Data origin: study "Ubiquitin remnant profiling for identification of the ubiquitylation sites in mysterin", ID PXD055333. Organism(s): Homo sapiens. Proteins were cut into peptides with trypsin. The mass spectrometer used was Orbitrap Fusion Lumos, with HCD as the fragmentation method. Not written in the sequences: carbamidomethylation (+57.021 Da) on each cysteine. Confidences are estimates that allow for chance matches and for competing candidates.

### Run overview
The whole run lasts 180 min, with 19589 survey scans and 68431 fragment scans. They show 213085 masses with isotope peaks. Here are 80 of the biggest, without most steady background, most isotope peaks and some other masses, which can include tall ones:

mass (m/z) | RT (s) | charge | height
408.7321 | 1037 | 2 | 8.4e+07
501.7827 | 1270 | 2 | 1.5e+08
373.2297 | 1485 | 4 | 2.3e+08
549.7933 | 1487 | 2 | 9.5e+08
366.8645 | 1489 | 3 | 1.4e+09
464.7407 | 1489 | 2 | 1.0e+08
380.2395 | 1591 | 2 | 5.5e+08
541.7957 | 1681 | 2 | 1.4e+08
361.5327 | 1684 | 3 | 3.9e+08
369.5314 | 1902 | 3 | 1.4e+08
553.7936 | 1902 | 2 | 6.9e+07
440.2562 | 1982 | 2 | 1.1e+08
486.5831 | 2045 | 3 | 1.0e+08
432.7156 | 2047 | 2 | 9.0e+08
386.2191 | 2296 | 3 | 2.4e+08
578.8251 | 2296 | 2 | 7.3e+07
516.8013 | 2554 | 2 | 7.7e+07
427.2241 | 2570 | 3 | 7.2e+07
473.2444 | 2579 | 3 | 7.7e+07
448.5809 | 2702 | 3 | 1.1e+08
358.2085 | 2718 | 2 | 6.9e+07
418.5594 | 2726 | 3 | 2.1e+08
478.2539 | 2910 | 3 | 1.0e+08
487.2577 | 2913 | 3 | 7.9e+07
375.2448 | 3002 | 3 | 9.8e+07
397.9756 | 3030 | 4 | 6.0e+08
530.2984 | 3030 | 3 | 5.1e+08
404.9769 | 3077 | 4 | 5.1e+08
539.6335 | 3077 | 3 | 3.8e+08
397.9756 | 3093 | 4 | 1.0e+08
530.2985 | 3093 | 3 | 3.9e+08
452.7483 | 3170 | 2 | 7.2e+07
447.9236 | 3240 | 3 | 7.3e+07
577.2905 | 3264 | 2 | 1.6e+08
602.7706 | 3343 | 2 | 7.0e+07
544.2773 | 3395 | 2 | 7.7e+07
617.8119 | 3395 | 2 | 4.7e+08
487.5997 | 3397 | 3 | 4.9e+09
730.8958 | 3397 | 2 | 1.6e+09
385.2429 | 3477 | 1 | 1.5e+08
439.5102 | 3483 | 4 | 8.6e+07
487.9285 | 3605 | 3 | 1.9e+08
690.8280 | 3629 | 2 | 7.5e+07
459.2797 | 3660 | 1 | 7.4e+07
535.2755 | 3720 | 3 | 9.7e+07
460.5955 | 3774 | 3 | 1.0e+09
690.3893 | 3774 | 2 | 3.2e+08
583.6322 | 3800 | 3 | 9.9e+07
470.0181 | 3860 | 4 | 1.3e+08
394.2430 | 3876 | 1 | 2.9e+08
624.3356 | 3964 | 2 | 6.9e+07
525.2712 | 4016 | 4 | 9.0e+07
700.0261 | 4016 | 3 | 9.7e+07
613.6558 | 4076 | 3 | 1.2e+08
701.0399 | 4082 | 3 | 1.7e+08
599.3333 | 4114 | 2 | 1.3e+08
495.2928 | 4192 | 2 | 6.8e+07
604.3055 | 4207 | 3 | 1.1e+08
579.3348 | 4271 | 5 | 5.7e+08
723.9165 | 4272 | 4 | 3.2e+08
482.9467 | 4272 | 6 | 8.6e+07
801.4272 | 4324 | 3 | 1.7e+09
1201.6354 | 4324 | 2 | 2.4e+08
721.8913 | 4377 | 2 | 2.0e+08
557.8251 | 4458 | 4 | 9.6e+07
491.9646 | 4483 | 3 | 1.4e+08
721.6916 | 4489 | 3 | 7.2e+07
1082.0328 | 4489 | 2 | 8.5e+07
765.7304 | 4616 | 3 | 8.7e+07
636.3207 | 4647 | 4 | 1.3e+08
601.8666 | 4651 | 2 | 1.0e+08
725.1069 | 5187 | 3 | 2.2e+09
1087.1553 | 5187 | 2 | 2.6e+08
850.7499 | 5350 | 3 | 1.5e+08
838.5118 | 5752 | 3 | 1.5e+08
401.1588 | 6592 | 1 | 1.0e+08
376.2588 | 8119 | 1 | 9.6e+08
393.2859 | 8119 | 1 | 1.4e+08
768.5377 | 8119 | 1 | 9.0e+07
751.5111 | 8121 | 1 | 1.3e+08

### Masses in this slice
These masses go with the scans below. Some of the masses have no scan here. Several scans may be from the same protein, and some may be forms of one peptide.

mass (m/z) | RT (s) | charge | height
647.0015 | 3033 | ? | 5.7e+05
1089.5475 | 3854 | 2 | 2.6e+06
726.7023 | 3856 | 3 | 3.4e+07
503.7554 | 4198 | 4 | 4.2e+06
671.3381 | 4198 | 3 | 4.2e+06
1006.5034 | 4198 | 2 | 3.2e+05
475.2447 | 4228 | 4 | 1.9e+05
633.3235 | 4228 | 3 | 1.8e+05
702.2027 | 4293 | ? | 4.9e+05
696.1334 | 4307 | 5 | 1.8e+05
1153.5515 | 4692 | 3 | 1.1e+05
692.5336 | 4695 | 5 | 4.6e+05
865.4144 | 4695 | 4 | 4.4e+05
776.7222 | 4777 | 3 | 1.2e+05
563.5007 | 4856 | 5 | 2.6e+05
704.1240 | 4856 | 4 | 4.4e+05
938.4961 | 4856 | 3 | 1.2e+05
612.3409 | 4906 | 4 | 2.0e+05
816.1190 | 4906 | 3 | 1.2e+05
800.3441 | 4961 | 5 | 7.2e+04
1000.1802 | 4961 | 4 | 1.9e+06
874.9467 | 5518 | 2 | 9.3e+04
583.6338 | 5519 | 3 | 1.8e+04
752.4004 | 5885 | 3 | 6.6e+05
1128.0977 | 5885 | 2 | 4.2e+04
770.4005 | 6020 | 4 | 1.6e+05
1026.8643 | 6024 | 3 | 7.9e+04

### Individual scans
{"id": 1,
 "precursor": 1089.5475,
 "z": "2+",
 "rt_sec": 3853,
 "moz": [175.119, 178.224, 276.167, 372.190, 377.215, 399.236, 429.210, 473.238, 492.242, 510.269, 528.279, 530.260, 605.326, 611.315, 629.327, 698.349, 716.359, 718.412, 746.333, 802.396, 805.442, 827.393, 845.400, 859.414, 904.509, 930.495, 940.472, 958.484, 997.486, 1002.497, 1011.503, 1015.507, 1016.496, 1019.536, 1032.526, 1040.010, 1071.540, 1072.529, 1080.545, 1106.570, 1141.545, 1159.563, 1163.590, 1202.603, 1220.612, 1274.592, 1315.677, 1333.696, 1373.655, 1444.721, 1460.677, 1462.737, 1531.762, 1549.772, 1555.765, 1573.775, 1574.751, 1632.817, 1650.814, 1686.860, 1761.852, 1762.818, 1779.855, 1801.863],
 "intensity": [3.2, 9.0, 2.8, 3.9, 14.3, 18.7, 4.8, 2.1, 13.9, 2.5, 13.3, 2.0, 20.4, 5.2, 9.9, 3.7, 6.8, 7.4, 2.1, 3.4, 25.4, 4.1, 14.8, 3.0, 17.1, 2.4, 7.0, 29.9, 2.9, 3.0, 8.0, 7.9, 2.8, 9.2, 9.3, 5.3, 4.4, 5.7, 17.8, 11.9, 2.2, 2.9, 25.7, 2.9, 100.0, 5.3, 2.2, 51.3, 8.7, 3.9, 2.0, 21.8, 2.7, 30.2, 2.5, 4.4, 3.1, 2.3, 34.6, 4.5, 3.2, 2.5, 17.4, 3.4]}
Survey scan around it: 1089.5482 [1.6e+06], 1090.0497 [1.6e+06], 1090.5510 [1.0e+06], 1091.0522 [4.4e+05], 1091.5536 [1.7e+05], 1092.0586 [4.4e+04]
Top candidate: VGK(gg)ETSELGGSDVSILDTTR
ID confidence: 0.99
Peak labels: y1 at 175.119, y2 at 276.167, int. K(gg)E at 372.190, y3 at 377.215, b3 at 399.236, int. GK(gg)E at 429.210, int. K(gg)ET at 473.238, y4 at 492.242, b4-H2O at 510.269, b4 at 528.279, int. GK(gg)ET at 530.260, y5 at 605.326, b5-H2O at 611.315, b5 at 629.327, b6-H2O at 698.349, b6 at 716.359, y6 at 718.412, y7 at 805.442, b7-H2O at 827.393, b7 at 845.400, y8 at 904.509, a8 at 930.495, b8-H2O at 940.472, b8 at 958.484, b19 2+ at 1002.497, y18 2+ at 1011.503, b9 at 1015.507, y9 at 1019.536, y19 2+ at 1040.010, b10 at 1072.529, precursor-H2O 2+ at 1080.545, y10 at 1106.570, b11-H2O at 1141.545, b11 at 1159.563, y11 at 1163.590, y12-H2O at 1202.603, y12 at 1220.612, b12 at 1274.592, y13-H2O at 1315.677, y13 at 1333.696, b13 at 1373.655, y14-H2O at 1444.721, b14 at 1460.677, y14 at 1462.737, y15-H2O at 1531.762, y15 at 1549.772, b15-H2O at 1555.765, b15 at 1573.775, y16-H2O at 1632.817, y16 at 1650.814, b16 at 1686.860, y17-H2O at 1761.852, y17 at 1779.855

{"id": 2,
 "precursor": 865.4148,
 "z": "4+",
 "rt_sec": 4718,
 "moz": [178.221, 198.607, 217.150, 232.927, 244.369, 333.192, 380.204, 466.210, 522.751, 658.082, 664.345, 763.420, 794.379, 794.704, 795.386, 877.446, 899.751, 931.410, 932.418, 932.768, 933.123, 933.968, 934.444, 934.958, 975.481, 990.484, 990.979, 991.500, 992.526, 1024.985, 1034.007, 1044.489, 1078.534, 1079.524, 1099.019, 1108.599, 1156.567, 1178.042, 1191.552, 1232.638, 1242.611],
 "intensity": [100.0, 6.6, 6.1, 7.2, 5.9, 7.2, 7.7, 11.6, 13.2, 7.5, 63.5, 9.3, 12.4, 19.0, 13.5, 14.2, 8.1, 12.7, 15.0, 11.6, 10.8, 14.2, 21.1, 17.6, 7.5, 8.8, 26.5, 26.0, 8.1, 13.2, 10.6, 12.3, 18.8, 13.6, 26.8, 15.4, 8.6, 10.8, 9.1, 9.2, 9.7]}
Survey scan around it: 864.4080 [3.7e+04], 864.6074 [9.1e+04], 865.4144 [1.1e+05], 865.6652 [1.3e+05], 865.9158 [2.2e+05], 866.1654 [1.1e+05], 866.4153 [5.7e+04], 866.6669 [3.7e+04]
Top candidate: HK(gg)GEMAYIVVQNHMNLSENASNNVPFSWK
ID confidence: 0.90
Peak labels: y2 at 333.192, b2 at 380.204, b7 2+ at 466.210, b8 2+ at 522.751, y5 at 664.345, y6 at 763.420, b20 3+ at 794.379, b7 at 931.410, b7 isotope at 932.418, b16 2+ at 990.484, y8 at 991.500, b17-H2O 2+ at 1024.985, b17 2+ at 1034.007, b8 at 1044.489, y9 at 1078.534

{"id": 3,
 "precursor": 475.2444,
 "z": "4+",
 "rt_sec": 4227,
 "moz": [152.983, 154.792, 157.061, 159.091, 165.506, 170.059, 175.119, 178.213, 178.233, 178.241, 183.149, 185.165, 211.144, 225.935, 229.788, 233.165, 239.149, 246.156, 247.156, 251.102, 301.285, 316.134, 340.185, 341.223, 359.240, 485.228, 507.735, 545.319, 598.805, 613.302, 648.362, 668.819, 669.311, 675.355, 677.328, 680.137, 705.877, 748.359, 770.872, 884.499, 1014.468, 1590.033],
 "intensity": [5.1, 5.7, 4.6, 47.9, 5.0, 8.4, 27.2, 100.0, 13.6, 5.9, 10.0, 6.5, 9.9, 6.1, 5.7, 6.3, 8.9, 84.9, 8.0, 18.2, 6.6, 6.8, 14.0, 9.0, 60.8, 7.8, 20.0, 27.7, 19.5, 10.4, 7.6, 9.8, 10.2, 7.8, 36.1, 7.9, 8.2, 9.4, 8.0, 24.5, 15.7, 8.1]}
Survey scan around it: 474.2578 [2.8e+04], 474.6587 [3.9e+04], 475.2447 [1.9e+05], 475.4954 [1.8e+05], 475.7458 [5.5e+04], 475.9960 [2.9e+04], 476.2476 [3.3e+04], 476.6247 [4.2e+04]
Top candidate: KQEESQFHPLEWLAR
ID confidence: 0.90
Peak labels: W immonium at 159.091, y1 at 175.119, int. PL-CO at 183.149, int. PL at 211.144, b2-H2O at 239.149, y2 at 246.156, int. PLE at 340.185, y3 at 359.240, b8 2+ at 507.735, y4 at 545.319, b11 2+ at 677.328, y7 at 884.499, b8 at 1014.468

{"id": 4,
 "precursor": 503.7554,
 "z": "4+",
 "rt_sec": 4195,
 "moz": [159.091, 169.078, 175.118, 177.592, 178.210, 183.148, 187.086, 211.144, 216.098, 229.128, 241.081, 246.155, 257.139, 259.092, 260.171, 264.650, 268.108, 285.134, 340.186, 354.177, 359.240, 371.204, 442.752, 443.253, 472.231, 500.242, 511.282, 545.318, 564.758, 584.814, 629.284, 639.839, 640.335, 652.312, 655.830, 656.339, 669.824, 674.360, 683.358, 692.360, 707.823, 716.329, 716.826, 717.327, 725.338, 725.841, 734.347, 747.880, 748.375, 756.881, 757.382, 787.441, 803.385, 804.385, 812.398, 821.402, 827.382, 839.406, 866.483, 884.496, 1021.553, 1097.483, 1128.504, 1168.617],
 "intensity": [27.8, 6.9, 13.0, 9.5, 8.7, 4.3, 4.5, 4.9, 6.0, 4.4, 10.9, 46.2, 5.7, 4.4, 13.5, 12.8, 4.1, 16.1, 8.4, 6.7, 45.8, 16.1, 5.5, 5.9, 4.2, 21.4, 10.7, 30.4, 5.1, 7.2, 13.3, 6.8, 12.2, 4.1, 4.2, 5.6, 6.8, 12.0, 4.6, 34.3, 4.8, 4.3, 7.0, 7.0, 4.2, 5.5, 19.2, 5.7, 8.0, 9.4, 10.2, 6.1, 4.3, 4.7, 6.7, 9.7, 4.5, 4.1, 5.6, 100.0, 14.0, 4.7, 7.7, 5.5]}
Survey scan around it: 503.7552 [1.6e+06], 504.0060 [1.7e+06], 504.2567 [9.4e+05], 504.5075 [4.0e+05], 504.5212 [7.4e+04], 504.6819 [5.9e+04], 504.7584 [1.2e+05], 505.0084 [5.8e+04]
Relative to scan 3, the neutral mass is about 114.04 Da heavier. Shared peaks include scan 3's y1, y2, y3, y4 and y7. Moved by the same mass, divided by the ion's charge: that scan's b8 to 1128.504, b8 2+ to 564.758, b11 2+ to 734.347.
Top candidate: K(gg)QEESQFHPLEWLAR
ID confidence: 0.99
Peak labels: W immonium at 159.091, y1 at 175.118, b2-NH3 2+ at 177.592, int. PL-CO at 183.148, int. PL at 211.144, int. SQ at 216.098, y2-NH3 at 229.128, int. EE-H2O at 241.081, y2 at 246.155, int. FH-CO at 257.139, int. EE at 259.092, y4-NH3 2+ at 264.650, int. FH at 285.134, int. PLE at 340.186, b2-NH3 at 354.177, y3 at 359.240, b2 at 371.204, y7 2+ at 442.752, y7 2+ isotope at 443.253, b3 at 500.242, y8 2+ at 511.282, y4 at 545.318, b8 2+ at 564.758, y9 2+ at 584.814, b4 at 629.284, y10-H2O 2+ at 639.839, y10-NH3 2+ at 640.335, b10 2+ at 669.824, y5 at 674.360, y11-H2O 2+ at 683.358, y11 2+ at 692.360, b11-H2O 2+ at 725.338, b11-H2O 2+ isotope at 725.841, b11 2+ at 734.347, y12-H2O 2+ at 747.880, y12-NH3 2+ at 748.375, y12 2+ at 756.881, y12 2+ isotope at 757.382, y6 at 787.441, y13-H2O 2+ at 812.398, y13 2+ at 821.402, b12 2+ at 827.382, y7-H2O at 866.483, y7 at 884.496, y8 at 1021.553, b8 at 1128.504, y9 at 1168.617

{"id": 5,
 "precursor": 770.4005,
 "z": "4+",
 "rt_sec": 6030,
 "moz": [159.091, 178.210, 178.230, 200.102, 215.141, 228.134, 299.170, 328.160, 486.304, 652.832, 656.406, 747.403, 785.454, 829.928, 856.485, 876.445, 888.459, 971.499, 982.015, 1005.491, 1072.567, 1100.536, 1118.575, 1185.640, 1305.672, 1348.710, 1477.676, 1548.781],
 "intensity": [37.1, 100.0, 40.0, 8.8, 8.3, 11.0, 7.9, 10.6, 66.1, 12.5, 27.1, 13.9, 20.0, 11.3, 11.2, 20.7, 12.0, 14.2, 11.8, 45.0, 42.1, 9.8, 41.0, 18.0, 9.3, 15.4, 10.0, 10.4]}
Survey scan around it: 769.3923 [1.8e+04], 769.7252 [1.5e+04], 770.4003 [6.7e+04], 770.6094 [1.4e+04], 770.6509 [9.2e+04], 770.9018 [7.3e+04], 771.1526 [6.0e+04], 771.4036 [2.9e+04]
Top candidate: IK(gg)DYLEELWVQAQYITDAEGLPK(gg)K
ID confidence: 0.30
Not ruled out: another sequence or form (0.70)
Peak labels: W immonium at 159.091, int. QA at 200.102, int. IT at 215.141, int. VQ at 228.134, int. VQA at 299.170, int. QAQ at 328.160, y3 at 486.304, b9 2+ at 652.832, y5 at 656.406, b5 at 747.403, y6 at 785.454, y14-NH3 2+ at 829.928, y7 at 856.485, b6 at 876.445, y8 at 971.499, b7 at 1005.491, y9 at 1072.567, b8 at 1118.575, y10 at 1185.640, y11 at 1348.710

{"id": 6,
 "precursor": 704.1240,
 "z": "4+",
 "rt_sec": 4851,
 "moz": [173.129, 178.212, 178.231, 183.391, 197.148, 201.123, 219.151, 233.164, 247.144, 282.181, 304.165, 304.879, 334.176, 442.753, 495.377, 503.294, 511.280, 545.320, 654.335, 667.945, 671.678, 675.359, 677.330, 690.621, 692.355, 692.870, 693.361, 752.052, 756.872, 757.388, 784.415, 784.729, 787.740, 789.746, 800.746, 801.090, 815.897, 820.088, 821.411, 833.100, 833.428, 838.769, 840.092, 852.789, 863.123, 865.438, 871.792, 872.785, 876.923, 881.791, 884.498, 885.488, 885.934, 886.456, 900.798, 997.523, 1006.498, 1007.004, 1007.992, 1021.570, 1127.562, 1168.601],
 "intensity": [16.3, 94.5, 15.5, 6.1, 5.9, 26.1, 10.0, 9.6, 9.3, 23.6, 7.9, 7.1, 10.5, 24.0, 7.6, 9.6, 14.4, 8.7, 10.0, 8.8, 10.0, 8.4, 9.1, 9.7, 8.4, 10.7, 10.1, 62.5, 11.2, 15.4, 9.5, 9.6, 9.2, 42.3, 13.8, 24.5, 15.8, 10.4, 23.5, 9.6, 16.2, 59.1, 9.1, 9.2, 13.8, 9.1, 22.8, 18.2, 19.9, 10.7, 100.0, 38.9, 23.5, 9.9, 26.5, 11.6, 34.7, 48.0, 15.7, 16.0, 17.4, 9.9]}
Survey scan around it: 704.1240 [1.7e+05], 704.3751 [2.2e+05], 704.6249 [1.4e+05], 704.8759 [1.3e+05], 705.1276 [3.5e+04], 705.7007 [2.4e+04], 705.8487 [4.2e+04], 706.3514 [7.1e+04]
Against scan 4, the neutral mass is about 801.47 Da heavier. Recurring here: that scan's y4, y7, y7 2+, y8, y8 2+, y11 2+, y12 2+ and y13 2+.
Top candidate: LSVFLK(gg)K(gg)QEESQFHPLEWLAR
ID confidence: 0.90
Peak labels: a2 at 173.129, b2 at 201.123, int. VF-CO at 219.151, int. VF at 247.144, b3-H2O at 282.181, int. SVF at 334.176, y7 2+ at 442.753, int. FLK(gg) at 503.294, y8 2+ at 511.280, y4 at 545.320, y11 2+ at 692.355, y16 3+ at 752.052, y12 2+ at 756.872, y17 3+ at 789.746, y13 2+ at 821.411, y18 3+ at 838.769, y19 3+ at 871.792, y14-NH3 2+ at 876.923, y7 at 884.498, y20 3+ at 900.798, y15 2+ at 1006.498, y15 2+ isotope at 1007.004, y8 at 1021.570, y16 2+ at 1127.562

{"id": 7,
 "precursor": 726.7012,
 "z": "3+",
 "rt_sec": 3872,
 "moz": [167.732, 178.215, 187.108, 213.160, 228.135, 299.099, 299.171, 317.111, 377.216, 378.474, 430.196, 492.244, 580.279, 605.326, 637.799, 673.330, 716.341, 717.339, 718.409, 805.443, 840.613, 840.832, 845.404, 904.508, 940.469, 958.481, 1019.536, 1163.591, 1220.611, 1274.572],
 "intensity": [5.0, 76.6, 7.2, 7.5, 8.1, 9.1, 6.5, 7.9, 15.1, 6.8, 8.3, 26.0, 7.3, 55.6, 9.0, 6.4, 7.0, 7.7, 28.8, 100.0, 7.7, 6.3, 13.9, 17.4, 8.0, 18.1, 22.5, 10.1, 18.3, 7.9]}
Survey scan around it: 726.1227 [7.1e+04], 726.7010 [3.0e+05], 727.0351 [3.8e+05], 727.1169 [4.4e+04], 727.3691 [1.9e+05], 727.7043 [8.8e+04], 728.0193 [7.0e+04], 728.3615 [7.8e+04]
Same neutral mass as scan 1, at another charge and at about the same time. Shared peaks include scan 1's y4, y5, y6, y7, y8, y9, y11 and y12.
Top candidate: VGK(gg)ETSELGGSDVSILDTTR
ID confidence: 0.99
Peak labels: int. VS at 187.108, int. LGG at 228.135, int. GGSD at 317.111, y3 at 377.216, y4 at 492.244, b11 2+ at 580.279, y5 at 605.326, b12 2+ at 637.799, y6 at 718.409, y7 at 805.443, b7 at 845.404, y8 at 904.508, b8-H2O at 940.469, b8 at 958.481, y9 at 1019.536, y11 at 1163.591, y12 at 1220.611, b12 at 1274.572

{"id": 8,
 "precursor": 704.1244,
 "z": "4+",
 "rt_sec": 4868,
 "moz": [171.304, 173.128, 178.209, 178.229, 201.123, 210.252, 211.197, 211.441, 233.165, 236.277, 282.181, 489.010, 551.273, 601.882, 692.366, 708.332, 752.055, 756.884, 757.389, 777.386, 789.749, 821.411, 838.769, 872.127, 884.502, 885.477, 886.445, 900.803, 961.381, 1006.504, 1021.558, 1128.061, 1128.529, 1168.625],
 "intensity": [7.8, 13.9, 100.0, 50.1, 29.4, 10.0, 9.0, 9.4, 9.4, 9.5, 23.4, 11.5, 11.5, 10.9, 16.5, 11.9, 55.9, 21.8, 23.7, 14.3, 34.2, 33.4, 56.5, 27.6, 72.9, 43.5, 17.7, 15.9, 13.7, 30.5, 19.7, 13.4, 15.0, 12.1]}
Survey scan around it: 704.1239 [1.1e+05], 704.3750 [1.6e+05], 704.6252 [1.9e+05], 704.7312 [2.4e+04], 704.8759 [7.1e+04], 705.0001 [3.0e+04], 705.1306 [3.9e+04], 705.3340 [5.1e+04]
The same precursor as scan 6 and at about the same time. Shared peaks include scan 6's y11 2+, y12 2+, y13 2+, y15 2+, y16 3+, y17 3+, y18 3+ and y20 3+.
Top candidate: LSVFLK(gg)K(gg)QEESQFHPLEWLAR
ID confidence: 0.85
Not ruled out: another sequence or form (0.15)
Peak labels: a2 at 173.128, b2 at 201.123, b3-H2O at 282.181, y11 2+ at 692.366, y16 3+ at 752.055, y12 2+ at 756.884, y12 2+ isotope at 757.389, y17 3+ at 789.749, y13 2+ at 821.411, y18 3+ at 838.769, y7 at 884.502, y20 3+ at 900.803, y15 2+ at 1006.504, y8 at 1021.558, y9 at 1168.625

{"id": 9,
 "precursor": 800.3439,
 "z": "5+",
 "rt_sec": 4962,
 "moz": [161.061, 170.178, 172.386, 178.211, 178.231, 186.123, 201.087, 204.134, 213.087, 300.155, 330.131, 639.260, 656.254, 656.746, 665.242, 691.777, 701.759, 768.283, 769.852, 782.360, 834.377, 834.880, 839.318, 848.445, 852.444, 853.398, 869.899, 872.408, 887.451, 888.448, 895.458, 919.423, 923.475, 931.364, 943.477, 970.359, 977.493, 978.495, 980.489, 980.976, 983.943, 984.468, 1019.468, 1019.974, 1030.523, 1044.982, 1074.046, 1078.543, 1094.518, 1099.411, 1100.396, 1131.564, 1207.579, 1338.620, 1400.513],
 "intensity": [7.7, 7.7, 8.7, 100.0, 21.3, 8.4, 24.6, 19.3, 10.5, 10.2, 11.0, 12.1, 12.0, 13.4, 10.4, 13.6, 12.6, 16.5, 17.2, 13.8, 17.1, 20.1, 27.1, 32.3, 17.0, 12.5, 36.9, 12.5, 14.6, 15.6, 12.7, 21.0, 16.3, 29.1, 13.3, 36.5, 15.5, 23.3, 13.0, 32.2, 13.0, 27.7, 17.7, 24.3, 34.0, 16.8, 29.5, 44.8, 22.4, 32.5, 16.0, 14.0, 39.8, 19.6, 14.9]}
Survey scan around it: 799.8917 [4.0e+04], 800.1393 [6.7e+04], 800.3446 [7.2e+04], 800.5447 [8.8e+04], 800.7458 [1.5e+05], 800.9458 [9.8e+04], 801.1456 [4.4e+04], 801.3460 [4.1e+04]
Top candidate: AEDGHEEAMETEASTSGEVAEVAEEAMETESSEK(gg)VGK
ID confidence: 0.99
Peak labels: y2-H2O at 186.123, b2 at 201.087, y2 at 204.134, int. EVA at 300.155, int. EEA at 330.131, b12-H2O 2+ at 656.254, b12 2+ at 665.242, b7 at 768.283, y13 2+ at 769.852, y14 2+ at 834.377, y14 2+ isotope at 834.880, b8 at 839.318, y7 at 848.445, y15 2+ at 869.899, y16 2+ at 919.423, b18 2+ at 931.364, b9 at 970.359, y8 at 977.493, y17 2+ at 983.943, y18 2+ at 1019.468, y18 2+ isotope at 1019.974, y9 at 1078.543, b10 at 1099.411, y10 at 1207.579, y11 at 1338.620, b13 at 1400.513

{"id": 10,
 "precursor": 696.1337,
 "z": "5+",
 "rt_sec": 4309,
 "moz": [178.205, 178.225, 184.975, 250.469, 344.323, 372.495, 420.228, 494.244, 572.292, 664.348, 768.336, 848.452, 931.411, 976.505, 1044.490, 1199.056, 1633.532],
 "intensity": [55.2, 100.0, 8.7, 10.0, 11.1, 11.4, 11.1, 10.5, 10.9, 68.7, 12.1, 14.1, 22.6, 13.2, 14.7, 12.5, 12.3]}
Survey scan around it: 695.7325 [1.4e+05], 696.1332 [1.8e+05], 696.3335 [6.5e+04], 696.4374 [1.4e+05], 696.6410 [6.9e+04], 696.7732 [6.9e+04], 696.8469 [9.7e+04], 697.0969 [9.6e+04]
Top candidate: HK(gg)GEMAYIVVQNHM(ox)NLSENASNNVPFSWK picked at isotope +2
ID confidence: 0.90
Peak labels: y3 at 420.228, b9 2+ at 572.292, y5 at 664.348, b6 at 768.336, b7 at 931.411, b8 at 1044.490, b20 2+ at 1199.056

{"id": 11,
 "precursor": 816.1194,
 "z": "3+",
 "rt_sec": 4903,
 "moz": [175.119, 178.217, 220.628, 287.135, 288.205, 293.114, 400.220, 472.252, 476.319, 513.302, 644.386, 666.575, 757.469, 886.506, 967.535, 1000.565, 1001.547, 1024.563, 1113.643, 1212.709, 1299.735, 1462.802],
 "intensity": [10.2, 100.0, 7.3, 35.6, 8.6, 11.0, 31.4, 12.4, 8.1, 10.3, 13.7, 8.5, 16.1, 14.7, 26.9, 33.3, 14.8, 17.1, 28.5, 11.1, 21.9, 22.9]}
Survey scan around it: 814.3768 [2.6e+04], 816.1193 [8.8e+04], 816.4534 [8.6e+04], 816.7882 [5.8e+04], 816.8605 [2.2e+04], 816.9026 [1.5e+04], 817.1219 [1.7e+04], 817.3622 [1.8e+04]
Top candidate: SAQLIASAK(gg)YSVINEINK(gg)IR
ID confidence: 0.85
Not ruled out: another sequence or form (0.15)
Peak labels: y1 at 175.119, b3 at 287.135, y2 at 288.205, b4 at 400.220, int. ASAK(gg) at 472.252, b5 at 513.302, y4 at 644.386, y5 at 757.469, y6 at 886.506, y15 2+ at 967.535, y7 at 1000.565, y8 at 1113.643, y9 at 1212.709, y10 at 1299.735, y11 at 1462.802

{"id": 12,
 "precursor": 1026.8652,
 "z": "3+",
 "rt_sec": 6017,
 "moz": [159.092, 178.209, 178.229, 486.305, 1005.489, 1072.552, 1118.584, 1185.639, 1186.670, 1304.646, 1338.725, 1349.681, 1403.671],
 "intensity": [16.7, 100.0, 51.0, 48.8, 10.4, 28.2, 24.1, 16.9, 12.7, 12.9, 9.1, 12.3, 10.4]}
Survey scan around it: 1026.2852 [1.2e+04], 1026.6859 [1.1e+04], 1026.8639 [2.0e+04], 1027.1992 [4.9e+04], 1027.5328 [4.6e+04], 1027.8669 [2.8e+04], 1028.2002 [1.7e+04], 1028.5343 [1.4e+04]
Top candidate: no reliable match

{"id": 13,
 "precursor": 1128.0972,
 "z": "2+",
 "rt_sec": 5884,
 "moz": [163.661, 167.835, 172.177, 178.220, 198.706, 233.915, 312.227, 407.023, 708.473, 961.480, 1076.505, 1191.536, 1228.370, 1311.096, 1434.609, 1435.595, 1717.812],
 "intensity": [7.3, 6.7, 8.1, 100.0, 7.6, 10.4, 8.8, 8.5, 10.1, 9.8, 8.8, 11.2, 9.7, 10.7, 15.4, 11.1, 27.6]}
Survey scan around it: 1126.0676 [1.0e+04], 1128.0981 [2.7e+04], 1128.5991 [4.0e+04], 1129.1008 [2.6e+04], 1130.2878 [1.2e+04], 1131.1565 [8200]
Top candidate: VVLLLGLLNEDDACHASFLR
ID confidence: 0.90
Peak labels: b3 at 312.227, y8 at 961.480, y9 at 1076.505, y10 at 1191.536, y12 at 1434.609, y15 at 1717.812

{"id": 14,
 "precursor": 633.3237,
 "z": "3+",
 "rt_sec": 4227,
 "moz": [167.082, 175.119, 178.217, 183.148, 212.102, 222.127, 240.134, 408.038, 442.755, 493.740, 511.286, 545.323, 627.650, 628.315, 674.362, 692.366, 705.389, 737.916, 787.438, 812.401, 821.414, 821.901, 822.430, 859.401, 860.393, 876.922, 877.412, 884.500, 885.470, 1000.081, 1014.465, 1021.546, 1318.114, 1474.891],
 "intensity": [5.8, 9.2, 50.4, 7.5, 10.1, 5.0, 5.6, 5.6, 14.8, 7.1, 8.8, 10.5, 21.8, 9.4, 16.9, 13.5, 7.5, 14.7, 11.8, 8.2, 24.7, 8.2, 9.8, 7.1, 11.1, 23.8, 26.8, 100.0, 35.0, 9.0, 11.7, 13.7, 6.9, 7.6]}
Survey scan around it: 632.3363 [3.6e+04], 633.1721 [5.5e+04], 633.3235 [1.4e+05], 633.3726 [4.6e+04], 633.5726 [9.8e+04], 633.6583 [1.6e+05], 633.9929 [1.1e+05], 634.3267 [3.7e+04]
The same neutral mass as scan 3, at another charge and at about the same time. The peaks in common include scan 3's b8, y1, y4 and y7.
Top candidate: KQEESQFHPLEWLAR
ID confidence: 0.99
Peak labels: y1 at 175.119, b2-NH3 at 240.134, y7 2+ at 442.755, y8 2+ at 511.286, y4 at 545.323, precursor-NH3 3+ at 627.650, y5 at 674.362, y11 2+ at 692.366, y6 at 787.438, y13-H2O 2+ at 812.401, y13 2+ at 821.414, b7-H2O at 859.401, b7-NH3 at 860.393, y14-NH3 2+ at 876.922, b7 at 877.412, y7 at 884.500, b8 at 1014.465, y8 at 1021.546

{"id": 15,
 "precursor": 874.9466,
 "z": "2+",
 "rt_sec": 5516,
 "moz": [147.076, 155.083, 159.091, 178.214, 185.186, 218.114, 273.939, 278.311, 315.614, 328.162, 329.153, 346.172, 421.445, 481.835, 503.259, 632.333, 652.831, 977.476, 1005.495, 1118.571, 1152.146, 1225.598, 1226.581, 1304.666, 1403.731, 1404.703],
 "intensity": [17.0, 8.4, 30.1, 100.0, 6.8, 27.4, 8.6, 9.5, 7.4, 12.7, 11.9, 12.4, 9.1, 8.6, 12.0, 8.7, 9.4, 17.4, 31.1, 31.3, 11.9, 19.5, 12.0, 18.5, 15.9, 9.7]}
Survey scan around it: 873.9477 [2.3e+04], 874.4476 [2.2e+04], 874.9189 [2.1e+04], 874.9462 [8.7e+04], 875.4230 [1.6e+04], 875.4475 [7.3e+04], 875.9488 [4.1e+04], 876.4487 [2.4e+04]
Top candidate: IK(gg)DYLEELWVQAQ
ID confidence: 0.99
Peak labels: y1 at 147.076, W immonium at 159.091, y2 at 218.114, y3-H2O at 328.162, y3 at 346.172, b9 2+ at 652.831, b7 at 1005.495, b8 at 1118.571, b9 at 1304.666, b10 at 1403.731

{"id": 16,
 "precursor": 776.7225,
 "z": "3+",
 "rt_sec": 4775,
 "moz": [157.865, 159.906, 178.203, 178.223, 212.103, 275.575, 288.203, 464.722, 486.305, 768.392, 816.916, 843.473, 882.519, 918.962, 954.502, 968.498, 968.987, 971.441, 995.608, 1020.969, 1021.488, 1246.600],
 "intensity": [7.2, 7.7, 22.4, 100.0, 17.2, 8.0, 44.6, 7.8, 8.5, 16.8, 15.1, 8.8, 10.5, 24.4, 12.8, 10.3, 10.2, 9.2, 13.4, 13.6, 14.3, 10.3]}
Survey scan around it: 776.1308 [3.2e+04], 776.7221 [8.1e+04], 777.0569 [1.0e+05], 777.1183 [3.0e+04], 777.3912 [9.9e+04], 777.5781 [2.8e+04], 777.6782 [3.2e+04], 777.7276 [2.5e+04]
Top candidate: GTAYVGFHGGLWQSVHIDDLR
ID confidence: 0.90
Peak labels: b3-H2O at 212.103, y2 at 288.203, y14 2+ at 816.916, y16 2+ at 918.962, y8 at 954.502, y17 2+ at 968.498, b12 at 1246.600

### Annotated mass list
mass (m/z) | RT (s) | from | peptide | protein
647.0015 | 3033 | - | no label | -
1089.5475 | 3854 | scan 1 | VGK(gg)ETSELGGSDVSILDTTR | RNF213
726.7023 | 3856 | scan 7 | VGK(gg)ETSELGGSDVSILDTTR | RNF213
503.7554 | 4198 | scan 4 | K(gg)QEESQFHPLEWLAR | RNF213
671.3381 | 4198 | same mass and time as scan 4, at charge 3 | K(gg)QEESQFHPLEWLAR | RNF213
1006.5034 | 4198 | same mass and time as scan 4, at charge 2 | K(gg)QEESQFHPLEWLAR | RNF213
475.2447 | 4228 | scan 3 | KQEESQFHPLEWLAR | RNF213
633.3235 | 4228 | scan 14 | KQEESQFHPLEWLAR | RNF213
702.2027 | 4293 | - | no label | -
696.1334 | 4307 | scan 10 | HK(gg)GEMAYIVVQNHM(ox)NLSENASNNVPFSWK picked at isotope +2 | RNF213
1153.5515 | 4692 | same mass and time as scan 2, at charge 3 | HK(gg)GEMAYIVVQNHMNLSENASNNVPFSWK | RNF213
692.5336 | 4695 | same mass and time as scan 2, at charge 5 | HK(gg)GEMAYIVVQNHMNLSENASNNVPFSWK | RNF213
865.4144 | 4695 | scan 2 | HK(gg)GEMAYIVVQNHMNLSENASNNVPFSWK | RNF213
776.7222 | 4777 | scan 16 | GTAYVGFHGGLWQSVHIDDLR | RNF213
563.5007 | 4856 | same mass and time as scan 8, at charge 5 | LSVFLK(gg)K(gg)QEESQFHPLEWLAR | RNF213
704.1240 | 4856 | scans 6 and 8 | LSVFLK(gg)K(gg)QEESQFHPLEWLAR | RNF213
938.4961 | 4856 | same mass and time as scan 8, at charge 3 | LSVFLK(gg)K(gg)QEESQFHPLEWLAR | RNF213
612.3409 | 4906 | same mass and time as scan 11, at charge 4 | SAQLIASAK(gg)YSVINEINK(gg)IR | RNF213
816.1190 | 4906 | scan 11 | SAQLIASAK(gg)YSVINEINK(gg)IR | RNF213
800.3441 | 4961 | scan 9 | AEDGHEEAMETEASTSGEVAEVAEEAMETESSEK(gg)VGK | RNF213
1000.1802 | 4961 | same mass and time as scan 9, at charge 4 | AEDGHEEAMETEASTSGEVAEVAEEAMETESSEK(gg)VGK | RNF213
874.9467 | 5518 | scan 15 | IK(gg)DYLEELWVQAQ | RNF213
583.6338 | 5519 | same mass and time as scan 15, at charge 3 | IK(gg)DYLEELWVQAQ | RNF213
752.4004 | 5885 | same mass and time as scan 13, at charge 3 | VVLLLGLLNEDDACHASFLR | RNF213
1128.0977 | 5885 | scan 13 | VVLLLGLLNEDDACHASFLR | RNF213
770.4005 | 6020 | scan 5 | IK(gg)DYLEELWVQAQYITDAEGLPK(gg)K (only a guess) | RNF213, if the peptide is right
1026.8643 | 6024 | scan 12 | no label | -

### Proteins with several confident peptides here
- Scans 1, 2, 3, 4, 6, 7, 8, 9, 10, 11, 13, 14, 15 and 16: 9 peptides of E3 ubiquitin-protein ligase RNF213 (RNF213, Q63HN8). These scans cover residues 3387-3406, 3426-3446, 3481-3534, 3561-3580, 3586-3606 and 3686-3727 of its 5207 residues. Scan 5 may belong here too.